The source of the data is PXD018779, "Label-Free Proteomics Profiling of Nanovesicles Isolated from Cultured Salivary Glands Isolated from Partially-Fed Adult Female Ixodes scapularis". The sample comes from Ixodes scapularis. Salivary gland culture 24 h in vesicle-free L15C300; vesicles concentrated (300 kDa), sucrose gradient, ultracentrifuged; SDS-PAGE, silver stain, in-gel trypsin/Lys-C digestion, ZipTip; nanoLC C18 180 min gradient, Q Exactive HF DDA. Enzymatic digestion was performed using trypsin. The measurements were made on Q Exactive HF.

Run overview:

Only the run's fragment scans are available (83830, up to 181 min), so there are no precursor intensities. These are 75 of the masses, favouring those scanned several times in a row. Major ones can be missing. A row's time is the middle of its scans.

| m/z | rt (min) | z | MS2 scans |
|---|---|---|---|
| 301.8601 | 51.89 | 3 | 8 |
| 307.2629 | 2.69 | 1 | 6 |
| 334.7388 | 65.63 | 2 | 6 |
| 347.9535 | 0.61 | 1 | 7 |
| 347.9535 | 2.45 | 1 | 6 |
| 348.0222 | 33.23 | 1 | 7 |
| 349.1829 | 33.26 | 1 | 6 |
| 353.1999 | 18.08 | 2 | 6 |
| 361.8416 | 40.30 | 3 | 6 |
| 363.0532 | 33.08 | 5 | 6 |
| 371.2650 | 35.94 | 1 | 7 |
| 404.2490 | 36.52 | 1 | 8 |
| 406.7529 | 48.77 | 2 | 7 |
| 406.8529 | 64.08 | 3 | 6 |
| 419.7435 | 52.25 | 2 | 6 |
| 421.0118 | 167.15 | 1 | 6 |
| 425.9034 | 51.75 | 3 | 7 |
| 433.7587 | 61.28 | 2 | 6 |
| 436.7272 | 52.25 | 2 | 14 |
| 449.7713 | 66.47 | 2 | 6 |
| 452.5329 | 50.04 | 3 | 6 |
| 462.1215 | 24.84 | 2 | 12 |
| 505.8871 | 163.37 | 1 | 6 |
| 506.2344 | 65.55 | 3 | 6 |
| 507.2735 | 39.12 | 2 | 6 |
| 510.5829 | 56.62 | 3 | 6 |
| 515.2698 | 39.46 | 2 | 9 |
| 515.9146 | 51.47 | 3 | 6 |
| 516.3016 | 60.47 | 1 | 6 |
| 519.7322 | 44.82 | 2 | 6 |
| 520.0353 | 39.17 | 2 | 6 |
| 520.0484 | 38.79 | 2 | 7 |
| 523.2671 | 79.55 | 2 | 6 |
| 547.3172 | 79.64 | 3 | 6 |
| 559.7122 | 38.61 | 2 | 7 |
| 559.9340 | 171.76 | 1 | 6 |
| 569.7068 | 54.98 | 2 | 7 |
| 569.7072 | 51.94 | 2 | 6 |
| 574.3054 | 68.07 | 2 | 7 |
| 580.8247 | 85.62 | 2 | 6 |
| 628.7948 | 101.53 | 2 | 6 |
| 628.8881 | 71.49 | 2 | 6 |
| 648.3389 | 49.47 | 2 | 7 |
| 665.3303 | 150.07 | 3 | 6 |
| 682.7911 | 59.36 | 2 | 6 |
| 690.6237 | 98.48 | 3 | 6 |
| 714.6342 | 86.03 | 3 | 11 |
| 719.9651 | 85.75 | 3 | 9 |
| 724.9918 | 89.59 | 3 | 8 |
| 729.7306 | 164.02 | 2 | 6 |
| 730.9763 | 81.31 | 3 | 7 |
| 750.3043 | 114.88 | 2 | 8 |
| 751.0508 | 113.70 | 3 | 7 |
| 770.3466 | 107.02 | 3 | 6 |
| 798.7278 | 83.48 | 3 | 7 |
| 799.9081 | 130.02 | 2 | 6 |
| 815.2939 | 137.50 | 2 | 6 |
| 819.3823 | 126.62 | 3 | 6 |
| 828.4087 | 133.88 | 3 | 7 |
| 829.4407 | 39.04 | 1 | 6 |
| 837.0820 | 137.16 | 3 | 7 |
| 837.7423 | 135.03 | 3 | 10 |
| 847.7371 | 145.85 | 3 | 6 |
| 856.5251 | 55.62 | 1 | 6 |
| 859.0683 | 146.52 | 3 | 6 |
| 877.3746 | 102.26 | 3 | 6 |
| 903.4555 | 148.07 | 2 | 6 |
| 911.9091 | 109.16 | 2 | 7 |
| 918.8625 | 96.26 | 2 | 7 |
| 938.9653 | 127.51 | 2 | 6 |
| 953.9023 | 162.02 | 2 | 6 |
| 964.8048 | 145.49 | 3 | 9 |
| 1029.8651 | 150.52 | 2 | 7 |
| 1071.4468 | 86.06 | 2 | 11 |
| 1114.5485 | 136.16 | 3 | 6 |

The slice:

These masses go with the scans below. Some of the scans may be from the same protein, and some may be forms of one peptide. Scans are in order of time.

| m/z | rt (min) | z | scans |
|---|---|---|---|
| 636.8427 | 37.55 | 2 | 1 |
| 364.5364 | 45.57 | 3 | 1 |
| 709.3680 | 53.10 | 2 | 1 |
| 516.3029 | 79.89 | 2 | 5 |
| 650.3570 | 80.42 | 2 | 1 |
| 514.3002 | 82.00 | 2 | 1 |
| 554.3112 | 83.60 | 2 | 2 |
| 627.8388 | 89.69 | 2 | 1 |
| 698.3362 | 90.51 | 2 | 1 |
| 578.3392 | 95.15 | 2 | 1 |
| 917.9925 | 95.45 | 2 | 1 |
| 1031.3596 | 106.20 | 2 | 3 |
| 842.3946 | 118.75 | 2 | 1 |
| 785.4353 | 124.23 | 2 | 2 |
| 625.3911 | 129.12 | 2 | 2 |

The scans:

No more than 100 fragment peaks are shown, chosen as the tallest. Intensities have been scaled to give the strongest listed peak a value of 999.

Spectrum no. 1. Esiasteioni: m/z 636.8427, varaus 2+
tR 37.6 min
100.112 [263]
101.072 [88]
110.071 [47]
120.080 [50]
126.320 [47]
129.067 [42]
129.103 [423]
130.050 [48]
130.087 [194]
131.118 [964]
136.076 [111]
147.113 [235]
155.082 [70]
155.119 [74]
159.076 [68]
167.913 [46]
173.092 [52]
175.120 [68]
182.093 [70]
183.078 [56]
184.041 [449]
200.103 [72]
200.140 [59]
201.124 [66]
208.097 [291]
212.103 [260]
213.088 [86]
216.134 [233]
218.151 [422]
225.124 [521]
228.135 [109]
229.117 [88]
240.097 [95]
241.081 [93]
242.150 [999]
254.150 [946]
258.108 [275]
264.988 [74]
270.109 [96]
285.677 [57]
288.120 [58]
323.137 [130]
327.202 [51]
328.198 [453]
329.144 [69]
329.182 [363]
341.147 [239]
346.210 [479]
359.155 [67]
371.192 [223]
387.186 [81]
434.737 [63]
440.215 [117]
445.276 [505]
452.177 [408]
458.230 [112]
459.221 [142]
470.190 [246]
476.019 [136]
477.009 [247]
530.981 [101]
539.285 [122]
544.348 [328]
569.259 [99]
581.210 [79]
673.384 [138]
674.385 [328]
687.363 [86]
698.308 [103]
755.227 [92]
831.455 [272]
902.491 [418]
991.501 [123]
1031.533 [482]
Leading candidate: IQEAGTEVVQAK
Probability correct: 99%
From: Malate dehydrogenase, mitochondrial (8028863, B7PH44)
Peak labels: 101.07 (Imm-Q), 129.10 (y1-H2O), 130.09 (y1-NH3), 147.11 (y1), 200.14 (y2-H2O), 201.12 (y2-NH3), 218.15 (y2), 225.12 (b2-NH3), 240.10 (int(EAG-H2O)), 242.15 (b2), 258.11 (int(EAG)), 270.11 (int(GTE-H2O)), 288.12 (int(GTE)), 327.20 (int(VVQ)), 328.20 (y3-H2O), 329.14 (int(QEA)), 329.18 (y3-NH3), 346.21 (y3), 359.16 (int(EAGT)), 371.19 (b3), 387.19 (int(GTEV)), 445.28 (y4), 544.35 (y5), 673.38 (y6), 831.46 (y8), 902.49 (y9), 1031.53 (y10)

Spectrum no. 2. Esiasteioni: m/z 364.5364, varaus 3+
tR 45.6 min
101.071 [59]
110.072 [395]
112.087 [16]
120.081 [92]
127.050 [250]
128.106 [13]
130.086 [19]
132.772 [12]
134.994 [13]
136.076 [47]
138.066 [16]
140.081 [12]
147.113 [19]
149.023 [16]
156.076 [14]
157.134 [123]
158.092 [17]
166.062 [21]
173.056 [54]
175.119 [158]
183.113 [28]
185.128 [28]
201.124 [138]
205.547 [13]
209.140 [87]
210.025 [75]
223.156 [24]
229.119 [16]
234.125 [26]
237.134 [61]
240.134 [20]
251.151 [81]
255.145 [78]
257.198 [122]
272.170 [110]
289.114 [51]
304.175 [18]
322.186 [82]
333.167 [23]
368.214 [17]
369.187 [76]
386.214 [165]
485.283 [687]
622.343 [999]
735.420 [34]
Leading candidate: GDIALHVNPR
Probability correct: 99%
From: Galectin (IscW_ISCW020268, B7PYL8)
Peak labels: 110.07 (Imm-H), 112.09 (Imm-R-NH3), 157.13 (int(IA-CO)), 158.09 (y1-NH3), 173.06 (b2), 175.12 (y1), 185.13 (int(IA)), 201.12 (int(DI-CO)), 209.14 (int(HV-CO)), 223.16 (int(LH-CO)), 229.12 (int(DI)), 237.13 (int(HV)), 251.15 (int(LH)), 255.15 (y2-NH3), 272.17 (y2), 322.19 (int(ALH)), 368.21 (y6^2+), 369.19 (y3-NH3), 386.21 (y3), 485.28 (y4), 622.34 (y5), 735.42 (y6)

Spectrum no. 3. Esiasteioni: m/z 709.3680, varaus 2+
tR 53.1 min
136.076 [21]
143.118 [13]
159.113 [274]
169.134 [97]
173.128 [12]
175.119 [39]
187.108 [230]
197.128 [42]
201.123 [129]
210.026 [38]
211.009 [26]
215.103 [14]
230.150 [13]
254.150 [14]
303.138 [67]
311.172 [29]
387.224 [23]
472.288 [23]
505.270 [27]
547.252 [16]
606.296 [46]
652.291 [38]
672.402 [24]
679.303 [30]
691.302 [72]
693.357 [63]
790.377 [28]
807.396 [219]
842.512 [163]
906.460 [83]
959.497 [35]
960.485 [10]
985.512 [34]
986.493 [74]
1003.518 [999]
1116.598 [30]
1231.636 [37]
Leading candidate: SVDIPVNSTTQTR
Probability correct: 99%
From: Heat shock protein 20.5, putative (8032367, B7PWF5)
Peak labels: 159.11 (a2), 169.13 (int(PV-CO)), 175.12 (y1), 187.11 (b2), 197.13 (int(PV)), 215.10 (int(VD)), 311.17 (int(PVN)), 505.27 (y4), 693.36 (y6), 790.38 (y7-NH3), 807.40 (y7), 906.46 (y8), 985.51 (y9-H2O), 986.49 (y9-NH3), 1003.52 (y9), 1116.60 (y10), 1231.64 (y11)

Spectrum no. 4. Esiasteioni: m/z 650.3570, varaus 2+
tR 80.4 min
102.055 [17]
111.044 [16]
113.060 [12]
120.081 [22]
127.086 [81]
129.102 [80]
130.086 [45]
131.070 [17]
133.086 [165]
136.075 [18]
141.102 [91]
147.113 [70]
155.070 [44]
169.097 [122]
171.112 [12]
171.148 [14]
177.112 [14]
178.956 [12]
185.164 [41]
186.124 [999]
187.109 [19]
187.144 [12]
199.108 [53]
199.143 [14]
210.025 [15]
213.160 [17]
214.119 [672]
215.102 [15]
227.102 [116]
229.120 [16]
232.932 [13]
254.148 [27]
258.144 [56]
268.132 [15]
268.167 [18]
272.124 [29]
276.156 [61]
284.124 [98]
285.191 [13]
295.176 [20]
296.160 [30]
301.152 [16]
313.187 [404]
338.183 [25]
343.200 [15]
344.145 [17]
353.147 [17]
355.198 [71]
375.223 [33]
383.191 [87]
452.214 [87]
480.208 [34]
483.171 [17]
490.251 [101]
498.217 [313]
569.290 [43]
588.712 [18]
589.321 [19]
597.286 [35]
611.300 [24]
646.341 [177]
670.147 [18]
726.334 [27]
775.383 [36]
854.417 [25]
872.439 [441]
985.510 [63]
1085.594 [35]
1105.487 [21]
Leading candidate: NVVLPEGVDVEK via the M+2 peak
Probability correct: 99%
From: Heat shock protein 20.5, putative (8032367, B7PWF5)
Peak labels: 102.06 (Imm-E), 129.10 (y1-H2O), 130.09 (y1-NH3), 147.11 (y1), 171.15 (int(VV-CO)), 185.16 (int(VL-CO)), 186.12 (a2), 187.11 (int(VD-CO)), 199.11 (int(PE-CO)), 199.14 (int(VV)), 213.16 (int(VL)), 214.12 (b2), 215.10 (int(VD)), 227.10 (int(PE)), 229.12 (int(VE)), 258.14 (y2-H2O), 272.12 (int(GVD)), 276.16 (y2), 284.12 (int(PEG)), 285.19 (a3), 295.18 (b3-H2O), 296.16 (b3-NH3), 313.19 (b3), 344.15 (int(DVE)), 375.22 (y3), 383.19 (int(PEGV)), 490.25 (y4), 498.22 (int(PEGVD)), 589.32 (y5), 597.29 (int(PEGVDV)), 646.34 (y6), 775.38 (y7), 872.44 (y8)

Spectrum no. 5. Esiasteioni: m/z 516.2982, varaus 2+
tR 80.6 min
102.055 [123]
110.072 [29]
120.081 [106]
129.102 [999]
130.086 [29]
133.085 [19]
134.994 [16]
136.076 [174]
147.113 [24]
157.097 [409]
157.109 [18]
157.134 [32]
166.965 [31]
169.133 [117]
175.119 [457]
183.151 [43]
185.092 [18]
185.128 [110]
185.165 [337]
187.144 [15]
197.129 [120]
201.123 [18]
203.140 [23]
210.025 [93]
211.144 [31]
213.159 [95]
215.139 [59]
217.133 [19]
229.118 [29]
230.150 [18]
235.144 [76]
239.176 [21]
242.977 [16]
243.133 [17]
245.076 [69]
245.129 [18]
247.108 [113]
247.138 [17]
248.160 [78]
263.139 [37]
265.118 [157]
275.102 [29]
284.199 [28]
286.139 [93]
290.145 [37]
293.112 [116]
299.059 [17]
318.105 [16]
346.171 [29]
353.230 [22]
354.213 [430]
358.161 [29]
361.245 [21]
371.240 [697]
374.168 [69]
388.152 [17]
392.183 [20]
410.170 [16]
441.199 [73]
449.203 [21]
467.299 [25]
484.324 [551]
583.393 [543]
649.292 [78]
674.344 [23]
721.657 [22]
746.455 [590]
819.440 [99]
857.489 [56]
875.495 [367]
Leading candidate: GVEYVIPVR
Probability correct: 99%
From: Heat shock protein 20.5, putative (8032367, B7PWF5)
Peak labels: 102.06 (Imm-E), 129.10 (a2), 136.08 (Imm-Y), 157.10 (b2), 157.11 (y1-H2O), 169.13 (int(PV-CO)), 175.12 (y1), 183.15 (int(IP-CO)), 185.17 (int(VI-CO)), 197.13 (int(PV)), 201.12 (int(VE-CO)), 211.14 (int(IP)), 213.16 (int(VI)), 229.12 (int(VE)), 235.14 (int(YV-CO)), 263.14 (int(YV)), 265.12 (int(EY-CO)), 275.10 (int(EY-H2O)), 286.14 (b3), 293.11 (int(EY)), 353.23 (y3-H2O), 354.21 (y3-NH3), 371.24 (y3), 374.17 (int(VEY-H2O)), 392.18 (int(VEY)), 449.20 (b4), 467.30 (y4-NH3), 484.32 (y4), 583.39 (y5), 746.46 (y6), 875.50 (y7)

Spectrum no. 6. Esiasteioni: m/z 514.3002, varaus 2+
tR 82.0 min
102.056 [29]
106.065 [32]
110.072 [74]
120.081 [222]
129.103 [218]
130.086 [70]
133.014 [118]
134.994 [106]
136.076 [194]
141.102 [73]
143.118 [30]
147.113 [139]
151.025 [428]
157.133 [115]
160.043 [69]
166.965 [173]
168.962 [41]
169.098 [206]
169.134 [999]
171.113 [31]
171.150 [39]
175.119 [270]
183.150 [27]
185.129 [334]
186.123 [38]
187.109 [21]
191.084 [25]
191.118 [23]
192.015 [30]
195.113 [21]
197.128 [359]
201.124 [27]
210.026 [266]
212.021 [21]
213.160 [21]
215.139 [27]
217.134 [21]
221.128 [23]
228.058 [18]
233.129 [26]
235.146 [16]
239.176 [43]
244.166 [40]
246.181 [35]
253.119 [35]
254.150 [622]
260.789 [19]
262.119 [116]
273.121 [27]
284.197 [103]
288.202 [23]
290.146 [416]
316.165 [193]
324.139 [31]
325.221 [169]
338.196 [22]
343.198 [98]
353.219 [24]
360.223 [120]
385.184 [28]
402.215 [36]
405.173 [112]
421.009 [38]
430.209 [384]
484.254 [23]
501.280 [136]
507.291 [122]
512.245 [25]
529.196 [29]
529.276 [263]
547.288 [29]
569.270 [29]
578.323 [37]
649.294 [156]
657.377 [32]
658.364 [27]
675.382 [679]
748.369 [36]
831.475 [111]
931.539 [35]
Leading candidate: PVGVPAFNVK
Probability correct: 99%
From: Putative sulfotransferase (A0A4D5RVG6)
Peak labels: 120.08 (Imm-F), 129.10 (y1-H2O), 130.09 (y1-NH3), 147.11 (y1), 169.13 (a2), 197.13 (b2), 246.18 (y2), 254.15 (b3), 316.17 (int(PAF)), 325.22 (a4), 338.20 (y6^2+), 343.20 (y3-NH3), 353.22 (b4), 360.22 (y3), 430.21 (int(PAFN)), 507.29 (y4), 529.28 (int(PAFNV)), 675.38 (y6), 831.48 (y8)

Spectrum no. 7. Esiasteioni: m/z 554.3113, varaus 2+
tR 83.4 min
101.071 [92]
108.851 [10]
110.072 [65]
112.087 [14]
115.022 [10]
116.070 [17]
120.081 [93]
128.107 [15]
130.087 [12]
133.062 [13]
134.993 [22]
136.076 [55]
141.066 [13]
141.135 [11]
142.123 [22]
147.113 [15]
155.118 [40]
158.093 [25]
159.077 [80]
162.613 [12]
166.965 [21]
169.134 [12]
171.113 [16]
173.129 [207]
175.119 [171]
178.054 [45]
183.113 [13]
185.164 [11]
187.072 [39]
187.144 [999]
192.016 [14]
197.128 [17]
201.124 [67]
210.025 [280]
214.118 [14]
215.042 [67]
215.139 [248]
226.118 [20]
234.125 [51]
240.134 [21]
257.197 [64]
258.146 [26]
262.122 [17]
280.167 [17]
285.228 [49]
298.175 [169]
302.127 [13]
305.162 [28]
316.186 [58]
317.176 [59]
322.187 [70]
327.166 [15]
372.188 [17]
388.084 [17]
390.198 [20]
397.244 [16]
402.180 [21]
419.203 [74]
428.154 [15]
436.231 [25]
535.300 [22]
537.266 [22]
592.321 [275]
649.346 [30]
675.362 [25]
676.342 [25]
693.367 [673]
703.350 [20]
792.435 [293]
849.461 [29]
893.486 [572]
Leading candidate: TLTVTGVNFR
Probability correct: 99%
From: Putative sulfotransferase (A0A4D5RVG6)
Peak labels: 112.09 (Imm-R-NH3), 120.08 (Imm-F), 141.07 (int(TG-H2O)), 158.09 (y1-NH3), 159.08 (int(TG)), 173.13 (int(TV-CO)), 175.12 (y1), 183.11 (int(TV-H2O)), 187.14 (a2), 197.13 (b2-H2O), 201.12 (int(TV)), 214.12 (int(VN)), 215.14 (b2), 240.13 (int(VTG-H2O)), 258.15 (int(VTG)), 298.18 (b3-H2O), 305.16 (y2-NH3), 316.19 (b3), 322.19 (y2), 372.19 (int(TGVN)), 397.24 (b4-H2O), 419.20 (y3-NH3), 436.23 (y3), 535.30 (y4), 592.32 (y5), 675.36 (y6-H2O), 676.34 (y6-NH3), 693.37 (y6), 792.44 (y7), 893.49 (y8)

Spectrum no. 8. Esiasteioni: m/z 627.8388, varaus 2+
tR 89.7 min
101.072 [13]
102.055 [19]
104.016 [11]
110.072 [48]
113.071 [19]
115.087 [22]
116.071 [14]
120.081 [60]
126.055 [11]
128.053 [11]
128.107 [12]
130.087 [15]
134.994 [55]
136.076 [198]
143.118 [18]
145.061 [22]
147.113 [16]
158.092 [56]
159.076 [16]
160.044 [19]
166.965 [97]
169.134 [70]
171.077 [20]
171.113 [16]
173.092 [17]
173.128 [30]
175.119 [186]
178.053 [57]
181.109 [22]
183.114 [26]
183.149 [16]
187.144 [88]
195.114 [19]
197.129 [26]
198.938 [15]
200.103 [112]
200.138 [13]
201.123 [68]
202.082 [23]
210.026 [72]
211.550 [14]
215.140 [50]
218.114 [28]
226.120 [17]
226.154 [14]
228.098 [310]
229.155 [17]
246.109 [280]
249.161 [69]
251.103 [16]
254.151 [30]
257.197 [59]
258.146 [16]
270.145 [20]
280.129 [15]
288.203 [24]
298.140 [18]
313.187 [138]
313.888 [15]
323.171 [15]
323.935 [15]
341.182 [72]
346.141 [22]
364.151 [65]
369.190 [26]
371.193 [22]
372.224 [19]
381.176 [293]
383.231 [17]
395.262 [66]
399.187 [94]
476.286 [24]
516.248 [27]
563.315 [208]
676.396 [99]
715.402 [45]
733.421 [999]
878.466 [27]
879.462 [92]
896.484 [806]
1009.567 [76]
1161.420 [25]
Leading candidate: SGTLYGLSSTLR
Probability correct: 99%
From: Putative sulfotransferase (A0A4D5RVG6)
Peak labels: 136.08 (Imm-Y), 143.12 (int(GL-CO)), 145.06 (b2), 158.09 (y1-NH3), 159.08 (int(GT)), 171.11 (int(GL)), 173.13 (int(LS-CO)), 175.12 (y1), 183.11 (int(LS-H2O)), 187.14 (int(TL-CO)), 197.13 (int(TL-H2O)), 201.12 (int(LS)), 215.14 (int(TL)), 218.11 (a3), 228.10 (b3-H2O), 246.11 (b3), 258.15 (int(GLS)), 288.20 (y2), 341.18 (b4-H2O), 372.22 (y3-NH3), 476.29 (y4), 563.32 (y5), 676.40 (y6), 733.42 (y7), 878.47 (y8-H2O), 879.46 (y8-NH3), 896.48 (y8), 1009.57 (y9)

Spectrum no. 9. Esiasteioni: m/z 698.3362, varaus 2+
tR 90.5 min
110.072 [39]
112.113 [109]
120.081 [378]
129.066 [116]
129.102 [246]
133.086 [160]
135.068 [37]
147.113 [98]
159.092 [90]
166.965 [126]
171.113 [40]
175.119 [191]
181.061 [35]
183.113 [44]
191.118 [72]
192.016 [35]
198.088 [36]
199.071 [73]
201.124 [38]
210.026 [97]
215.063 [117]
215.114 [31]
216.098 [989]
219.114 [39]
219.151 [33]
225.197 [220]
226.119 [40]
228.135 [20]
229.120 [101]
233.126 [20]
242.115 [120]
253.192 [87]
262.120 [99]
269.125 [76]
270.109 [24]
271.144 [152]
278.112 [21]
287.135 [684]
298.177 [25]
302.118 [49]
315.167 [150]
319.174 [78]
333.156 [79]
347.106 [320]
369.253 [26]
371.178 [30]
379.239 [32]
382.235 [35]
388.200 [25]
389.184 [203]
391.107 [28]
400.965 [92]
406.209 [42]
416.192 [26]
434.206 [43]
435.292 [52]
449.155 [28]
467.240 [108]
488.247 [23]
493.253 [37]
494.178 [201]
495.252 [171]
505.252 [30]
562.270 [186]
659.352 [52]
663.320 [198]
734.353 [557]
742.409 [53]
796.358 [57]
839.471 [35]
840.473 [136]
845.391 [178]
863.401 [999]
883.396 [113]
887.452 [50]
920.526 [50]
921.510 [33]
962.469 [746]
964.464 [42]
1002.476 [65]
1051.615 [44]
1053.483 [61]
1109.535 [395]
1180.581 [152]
Leading candidate: TNAFVEATGWSGR
Probability correct: 99%
From: Putative sulfotransferase (A0A4D5RVG6)
Peak labels: 120.08 (Imm-F), 159.09 (Imm-W), 175.12 (y1), 191.12 (int(AF-CO)), 198.09 (b2-H2O), 199.07 (b2-NH3), 201.12 (int(VE-CO)), 215.11 (y2-NH3), 216.10 (b2), 219.11 (int(AF)), 229.12 (int(VE)), 269.13 (b3-H2O), 270.11 (b3-NH3), 287.14 (b3), 319.17 (y3), 333.16 (int(NAF)), 406.21 (a4), 416.19 (b4-H2O), 434.21 (b4), 505.25 (y4), 562.27 (y5), 663.32 (y6), 734.35 (y7), 845.39 (y8-H2O), 863.40 (y8), 962.47 (y9), 1109.54 (y10), 1180.58 (y11)

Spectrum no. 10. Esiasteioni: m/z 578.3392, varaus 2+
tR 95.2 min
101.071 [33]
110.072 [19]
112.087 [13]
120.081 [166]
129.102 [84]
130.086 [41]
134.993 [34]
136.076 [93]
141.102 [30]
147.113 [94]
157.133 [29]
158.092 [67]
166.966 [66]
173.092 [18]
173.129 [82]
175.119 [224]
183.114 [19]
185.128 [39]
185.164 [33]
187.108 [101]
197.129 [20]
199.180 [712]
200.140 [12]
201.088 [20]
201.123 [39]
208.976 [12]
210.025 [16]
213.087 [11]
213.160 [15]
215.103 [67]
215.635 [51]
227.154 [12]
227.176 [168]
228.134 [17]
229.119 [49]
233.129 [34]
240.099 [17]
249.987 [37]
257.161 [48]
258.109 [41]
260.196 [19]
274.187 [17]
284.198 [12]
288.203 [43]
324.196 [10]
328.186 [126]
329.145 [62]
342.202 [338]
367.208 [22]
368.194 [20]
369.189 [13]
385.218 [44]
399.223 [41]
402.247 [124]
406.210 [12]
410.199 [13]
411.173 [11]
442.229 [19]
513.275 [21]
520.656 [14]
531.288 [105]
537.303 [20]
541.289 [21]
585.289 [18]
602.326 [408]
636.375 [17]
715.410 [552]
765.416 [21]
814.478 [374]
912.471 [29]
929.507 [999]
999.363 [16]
Leading candidate: LIDVLAEQVR
Probability correct: 99%
From: adenine phosphoribosyltransferase (IscW_ISCW010922, B7Q9G6)
Peak labels: 101.07 (Imm-Q), 112.09 (Imm-R-NH3), 157.13 (int(LA-CO)), 158.09 (y1-NH3), 173.09 (int(AE-CO)), 175.12 (y1), 185.13 (int(LA)), 185.16 (int(VL-CO)), 187.11 (int(DV-CO)), 199.18 (a2), 200.14 (int(QV-CO)), 201.09 (int(AE)), 201.12 (int(ID-CO)), 213.16 (int(VL)), 215.10 (int(DV)), 227.18 (b2), 228.13 (int(QV)), 229.12 (int(ID)), 240.10 (int(EQ-H2O)), 257.16 (y2-NH3), 258.11 (int(EQ)), 274.19 (y2), 284.20 (int(VLA)), 324.20 (b3-H2O), 328.19 (int(IDV)), 329.15 (int(AEQ)), 342.20 (b3), 385.22 (y3-NH3), 399.22 (int(DVLA)), 402.25 (y3), 442.23 (int(LAEQ)), 513.28 (y4-H2O), 531.29 (y4), 602.33 (y5), 715.41 (y6), 814.48 (y7), 912.47 (y8-NH3), 929.51 (y8)

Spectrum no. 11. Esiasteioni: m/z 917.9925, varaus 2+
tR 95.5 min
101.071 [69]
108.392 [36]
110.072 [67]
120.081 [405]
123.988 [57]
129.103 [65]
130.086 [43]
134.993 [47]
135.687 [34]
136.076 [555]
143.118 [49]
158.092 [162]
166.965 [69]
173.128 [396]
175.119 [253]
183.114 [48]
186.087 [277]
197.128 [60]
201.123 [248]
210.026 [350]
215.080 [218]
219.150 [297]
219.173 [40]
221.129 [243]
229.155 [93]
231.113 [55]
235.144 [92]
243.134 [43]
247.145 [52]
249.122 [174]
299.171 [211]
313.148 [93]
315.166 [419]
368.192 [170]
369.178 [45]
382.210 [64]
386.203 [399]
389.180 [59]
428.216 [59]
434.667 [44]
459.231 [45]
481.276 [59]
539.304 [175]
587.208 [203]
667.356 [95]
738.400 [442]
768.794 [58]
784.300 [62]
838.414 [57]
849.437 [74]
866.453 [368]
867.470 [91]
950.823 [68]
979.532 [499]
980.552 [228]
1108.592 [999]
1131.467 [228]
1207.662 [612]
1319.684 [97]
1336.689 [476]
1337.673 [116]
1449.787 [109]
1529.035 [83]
Leading candidate: TVNALEVELQAQHNLR
Probability correct: 99%
Peak labels: 101.07 (Imm-Q), 110.07 (Imm-H), 158.09 (y1-NH3), 173.13 (a2), 175.12 (y1), 183.11 (b2-H2O), 186.09 (int(NA)), 201.12 (b2), 243.13 (int(LE)), 299.17 (int(NAL)), 315.17 (b3), 368.19 (b4-H2O), 369.18 (b4-NH3), 386.20 (b4), 428.22 (int(NALE)), 481.28 (b5-H2O), 539.30 (y4), 667.36 (y5), 738.40 (y6), 838.41 (b8-H2O), 849.44 (y7-NH3), 866.45 (y7), 867.47 (y15^2+), 979.53 (y8), 1108.59 (y9), 1207.66 (y10), 1319.68 (y11-NH3), 1336.69 (y11), 1449.79 (y12)

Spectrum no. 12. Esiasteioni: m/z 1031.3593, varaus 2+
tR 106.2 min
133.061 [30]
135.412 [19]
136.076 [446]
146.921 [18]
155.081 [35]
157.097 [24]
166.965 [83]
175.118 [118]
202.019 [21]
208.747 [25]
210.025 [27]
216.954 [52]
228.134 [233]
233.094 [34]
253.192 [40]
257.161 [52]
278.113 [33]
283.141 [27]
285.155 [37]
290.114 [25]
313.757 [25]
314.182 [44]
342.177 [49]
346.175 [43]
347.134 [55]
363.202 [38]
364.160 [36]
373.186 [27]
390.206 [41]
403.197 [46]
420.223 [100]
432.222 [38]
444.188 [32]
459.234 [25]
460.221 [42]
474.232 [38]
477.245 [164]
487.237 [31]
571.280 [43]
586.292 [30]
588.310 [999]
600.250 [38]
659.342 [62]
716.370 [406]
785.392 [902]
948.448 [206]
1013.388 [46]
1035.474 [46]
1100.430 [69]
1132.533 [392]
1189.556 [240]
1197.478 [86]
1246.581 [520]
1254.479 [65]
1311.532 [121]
Leading candidate: none found

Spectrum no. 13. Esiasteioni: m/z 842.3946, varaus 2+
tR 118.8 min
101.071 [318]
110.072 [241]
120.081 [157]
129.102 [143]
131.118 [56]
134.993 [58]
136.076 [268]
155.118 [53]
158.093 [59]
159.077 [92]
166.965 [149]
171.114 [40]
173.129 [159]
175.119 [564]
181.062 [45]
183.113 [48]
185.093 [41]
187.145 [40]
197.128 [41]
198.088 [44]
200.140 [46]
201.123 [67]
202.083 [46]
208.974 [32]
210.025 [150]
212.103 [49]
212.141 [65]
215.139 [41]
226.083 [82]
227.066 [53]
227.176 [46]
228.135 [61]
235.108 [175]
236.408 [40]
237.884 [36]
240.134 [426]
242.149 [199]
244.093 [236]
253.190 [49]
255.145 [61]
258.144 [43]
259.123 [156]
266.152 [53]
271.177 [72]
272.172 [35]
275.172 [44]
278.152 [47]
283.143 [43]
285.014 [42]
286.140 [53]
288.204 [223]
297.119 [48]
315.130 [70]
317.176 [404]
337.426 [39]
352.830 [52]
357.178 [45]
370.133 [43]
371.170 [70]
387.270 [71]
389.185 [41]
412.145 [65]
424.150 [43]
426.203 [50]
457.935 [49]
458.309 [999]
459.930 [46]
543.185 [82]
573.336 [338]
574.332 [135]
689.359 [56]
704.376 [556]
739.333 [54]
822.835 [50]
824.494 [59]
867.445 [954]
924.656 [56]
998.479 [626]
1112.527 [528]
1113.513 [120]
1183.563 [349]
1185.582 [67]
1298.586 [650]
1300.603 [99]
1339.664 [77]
Leading candidate: GSIQDANMYMDAVLR
Probability correct: 99%
From: Putative sulfotransferase (A0A4D5RVG6)
Peak labels: 101.07 (Imm-Q), 136.08 (Imm-Y), 158.09 (y1-NH3), 171.11 (int(AV)), 173.13 (int(SI-CO)), 175.12 (y1), 183.11 (int(SI-H2O)), 201.12 (int(SI)), 240.13 (b3-H2O), 242.15 (int(IQ)), 244.09 (int(QD)), 258.14 (b3), 271.18 (y2-NH3), 286.14 (int(DAV)), 288.20 (y2), 315.13 (int(QDA)), 357.18 (int(IQD)), 387.27 (y3), 458.31 (y4), 573.34 (y5), 704.38 (y6), 867.45 (y7), 998.48 (y8), 1112.53 (y9), 1183.56 (y10), 1298.59 (y11)

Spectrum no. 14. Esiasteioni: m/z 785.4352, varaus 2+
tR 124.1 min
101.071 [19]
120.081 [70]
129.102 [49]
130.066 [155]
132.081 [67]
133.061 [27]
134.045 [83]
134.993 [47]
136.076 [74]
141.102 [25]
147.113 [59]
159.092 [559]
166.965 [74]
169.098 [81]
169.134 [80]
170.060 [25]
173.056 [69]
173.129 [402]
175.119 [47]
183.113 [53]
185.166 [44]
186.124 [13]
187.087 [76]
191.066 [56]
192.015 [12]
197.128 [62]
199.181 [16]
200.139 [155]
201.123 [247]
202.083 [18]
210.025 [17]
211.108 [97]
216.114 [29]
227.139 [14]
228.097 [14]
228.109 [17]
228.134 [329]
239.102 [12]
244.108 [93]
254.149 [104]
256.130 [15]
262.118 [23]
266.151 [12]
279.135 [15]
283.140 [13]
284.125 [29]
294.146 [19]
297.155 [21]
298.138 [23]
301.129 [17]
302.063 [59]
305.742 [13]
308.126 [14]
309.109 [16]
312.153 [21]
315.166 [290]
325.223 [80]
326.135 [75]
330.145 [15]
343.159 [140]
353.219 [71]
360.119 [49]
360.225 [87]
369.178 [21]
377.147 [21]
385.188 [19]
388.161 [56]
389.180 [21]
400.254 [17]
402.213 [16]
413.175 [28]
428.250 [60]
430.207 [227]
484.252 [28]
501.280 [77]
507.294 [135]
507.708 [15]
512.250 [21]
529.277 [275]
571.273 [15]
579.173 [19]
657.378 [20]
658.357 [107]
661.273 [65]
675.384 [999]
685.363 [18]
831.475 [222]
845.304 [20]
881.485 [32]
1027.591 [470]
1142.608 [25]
Against scan 6, the neutral mass is about 542.27 Da heavier. Recurring here: that scan's y1, y3, y4, y6 and y8.
Leading candidate: SLNLDPVGVPAFNVK
Probability correct: 99%
From: Putative sulfotransferase (A0A4D5RVG6)
Peak labels: 120.08 (Imm-F), 129.10 (y1-H2O), 141.10 (int(PA-CO)), 147.11 (y1), 169.10 (int(PA)), 169.13 (int(PV-CO)), 173.13 (a2), 183.11 (b2-H2O), 197.13 (int(PV)), 200.14 (int(LN-CO)), 201.12 (b2), 228.13 (int(LN)), 254.15 (int(PVG)), 262.12 (int(FN)), 297.16 (b3-H2O), 298.14 (b3-NH3), 312.15 (int(DPV)), 315.17 (b3), 343.16 (int(NLD)), 353.22 (int(PVGV)), 360.23 (y3), 369.18 (int(DPVG)), 400.25 (a4), 428.25 (b4), 430.21 (int(PAFN)), 507.29 (y4), 529.28 (int(PAFNV)), 658.36 (y6-NH3), 675.38 (y6), 831.48 (y8), 1027.59 (y10), 1142.61 (y11)

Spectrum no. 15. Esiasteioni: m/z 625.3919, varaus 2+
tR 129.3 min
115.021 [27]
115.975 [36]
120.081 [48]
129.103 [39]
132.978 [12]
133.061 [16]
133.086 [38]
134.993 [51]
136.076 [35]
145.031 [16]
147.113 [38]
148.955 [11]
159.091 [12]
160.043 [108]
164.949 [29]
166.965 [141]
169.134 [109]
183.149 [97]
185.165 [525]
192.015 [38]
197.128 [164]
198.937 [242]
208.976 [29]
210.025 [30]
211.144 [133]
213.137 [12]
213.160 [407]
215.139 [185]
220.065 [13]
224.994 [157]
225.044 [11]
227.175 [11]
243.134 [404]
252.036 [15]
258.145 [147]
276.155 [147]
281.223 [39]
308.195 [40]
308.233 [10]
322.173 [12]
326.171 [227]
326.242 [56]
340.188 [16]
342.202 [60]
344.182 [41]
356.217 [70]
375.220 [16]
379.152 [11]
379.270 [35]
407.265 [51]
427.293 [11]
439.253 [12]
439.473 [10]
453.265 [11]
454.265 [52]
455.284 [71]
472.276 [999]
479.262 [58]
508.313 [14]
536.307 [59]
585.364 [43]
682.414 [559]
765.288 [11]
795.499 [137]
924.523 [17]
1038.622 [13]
Leading candidate: LVIEIPLPVEK
Probability correct: 99%
From: Heat shock protein 20.5, putative (8032367, B7PWF5)
Peak labels: 129.10 (y1-H2O), 147.11 (y1), 169.13 (int(PV-CO)), 183.15 (int(IP-CO)), 185.17 (a2), 197.13 (int(PV)), 211.14 (int(IP)), 213.16 (b2), 215.14 (int(IE-CO)), 243.13 (int(IE)), 258.15 (y2-H2O), 276.16 (y2), 308.20 (int(PLP)), 308.23 (b3-H2O), 322.17 (int(EIP-H2O)), 326.17 (int(PVE)), 326.24 (b3), 340.19 (int(EIP)), 342.20 (int(VIE)), 356.22 (int(IEI)), 375.22 (y3), 407.27 (int(PLPV)), 427.29 (a4), 439.25 (int(LPVE)), 454.27 (y4-H2O), 455.28 (b4), 472.28 (y4), 536.31 (int(PLPVE)), 585.36 (y5), 682.41 (y6), 795.50 (y7)

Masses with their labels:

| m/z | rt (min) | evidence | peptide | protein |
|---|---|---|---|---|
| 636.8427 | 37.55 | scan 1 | IQEAGTEVVQAK | Malate dehydrogenase, mitochondrial (B7PH44) |
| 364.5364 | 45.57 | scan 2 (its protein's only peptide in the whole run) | GDIALHVNPR | Galectin (B7PYL8) (rests on one peptide) |
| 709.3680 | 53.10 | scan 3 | SVDIPVNSTTQTR | Heat shock protein 20.5, putative (B7PWF5) |
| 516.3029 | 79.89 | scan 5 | GVEYVIPVR | Heat shock protein 20.5, putative (B7PWF5) |
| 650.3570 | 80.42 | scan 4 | NVVLPEGVDVEK via the M+2 peak | Heat shock protein 20.5, putative (B7PWF5) |
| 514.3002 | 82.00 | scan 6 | PVGVPAFNVK | Putative sulfotransferase (A0A4D5RVG6) |
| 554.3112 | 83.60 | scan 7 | TLTVTGVNFR | Putative sulfotransferase (A0A4D5RVG6) |
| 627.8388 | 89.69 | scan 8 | SGTLYGLSSTLR | Putative sulfotransferase (A0A4D5RVG6) |
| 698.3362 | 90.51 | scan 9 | TNAFVEATGWSGR | Putative sulfotransferase (A0A4D5RVG6) |
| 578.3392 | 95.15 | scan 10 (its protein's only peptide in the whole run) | LIDVLAEQVR | adenine phosphoribosyltransferase (B7Q9G6) (rests on one peptide) |
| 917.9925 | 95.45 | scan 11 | TVNALEVELQAQHNLR | - |
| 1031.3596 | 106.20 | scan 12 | unknown | - |
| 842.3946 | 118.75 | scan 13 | GSIQDANMYMDAVLR | Putative sulfotransferase (A0A4D5RVG6) |
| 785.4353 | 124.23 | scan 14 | SLNLDPVGVPAFNVK | Putative sulfotransferase (A0A4D5RVG6) |
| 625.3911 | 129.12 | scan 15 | LVIEIPLPVEK | Heat shock protein 20.5, putative (B7PWF5) |

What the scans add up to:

- Scans 3, 4, 5 and 15: 4 peptides of Heat shock protein 20.5, putative (8032367, B7PWF5). These scans cover residues 4-16, 139-150, 161-171 and 174-182 of its 203 residues.
- Scans 6, 7, 8, 9, 13 and 14: 6 peptides of Putative sulfotransferase (A0A4D5RVG6). These scans cover residues 19-33, 42-56, 73-84, 139-151 and 157-166 of its 219 residues.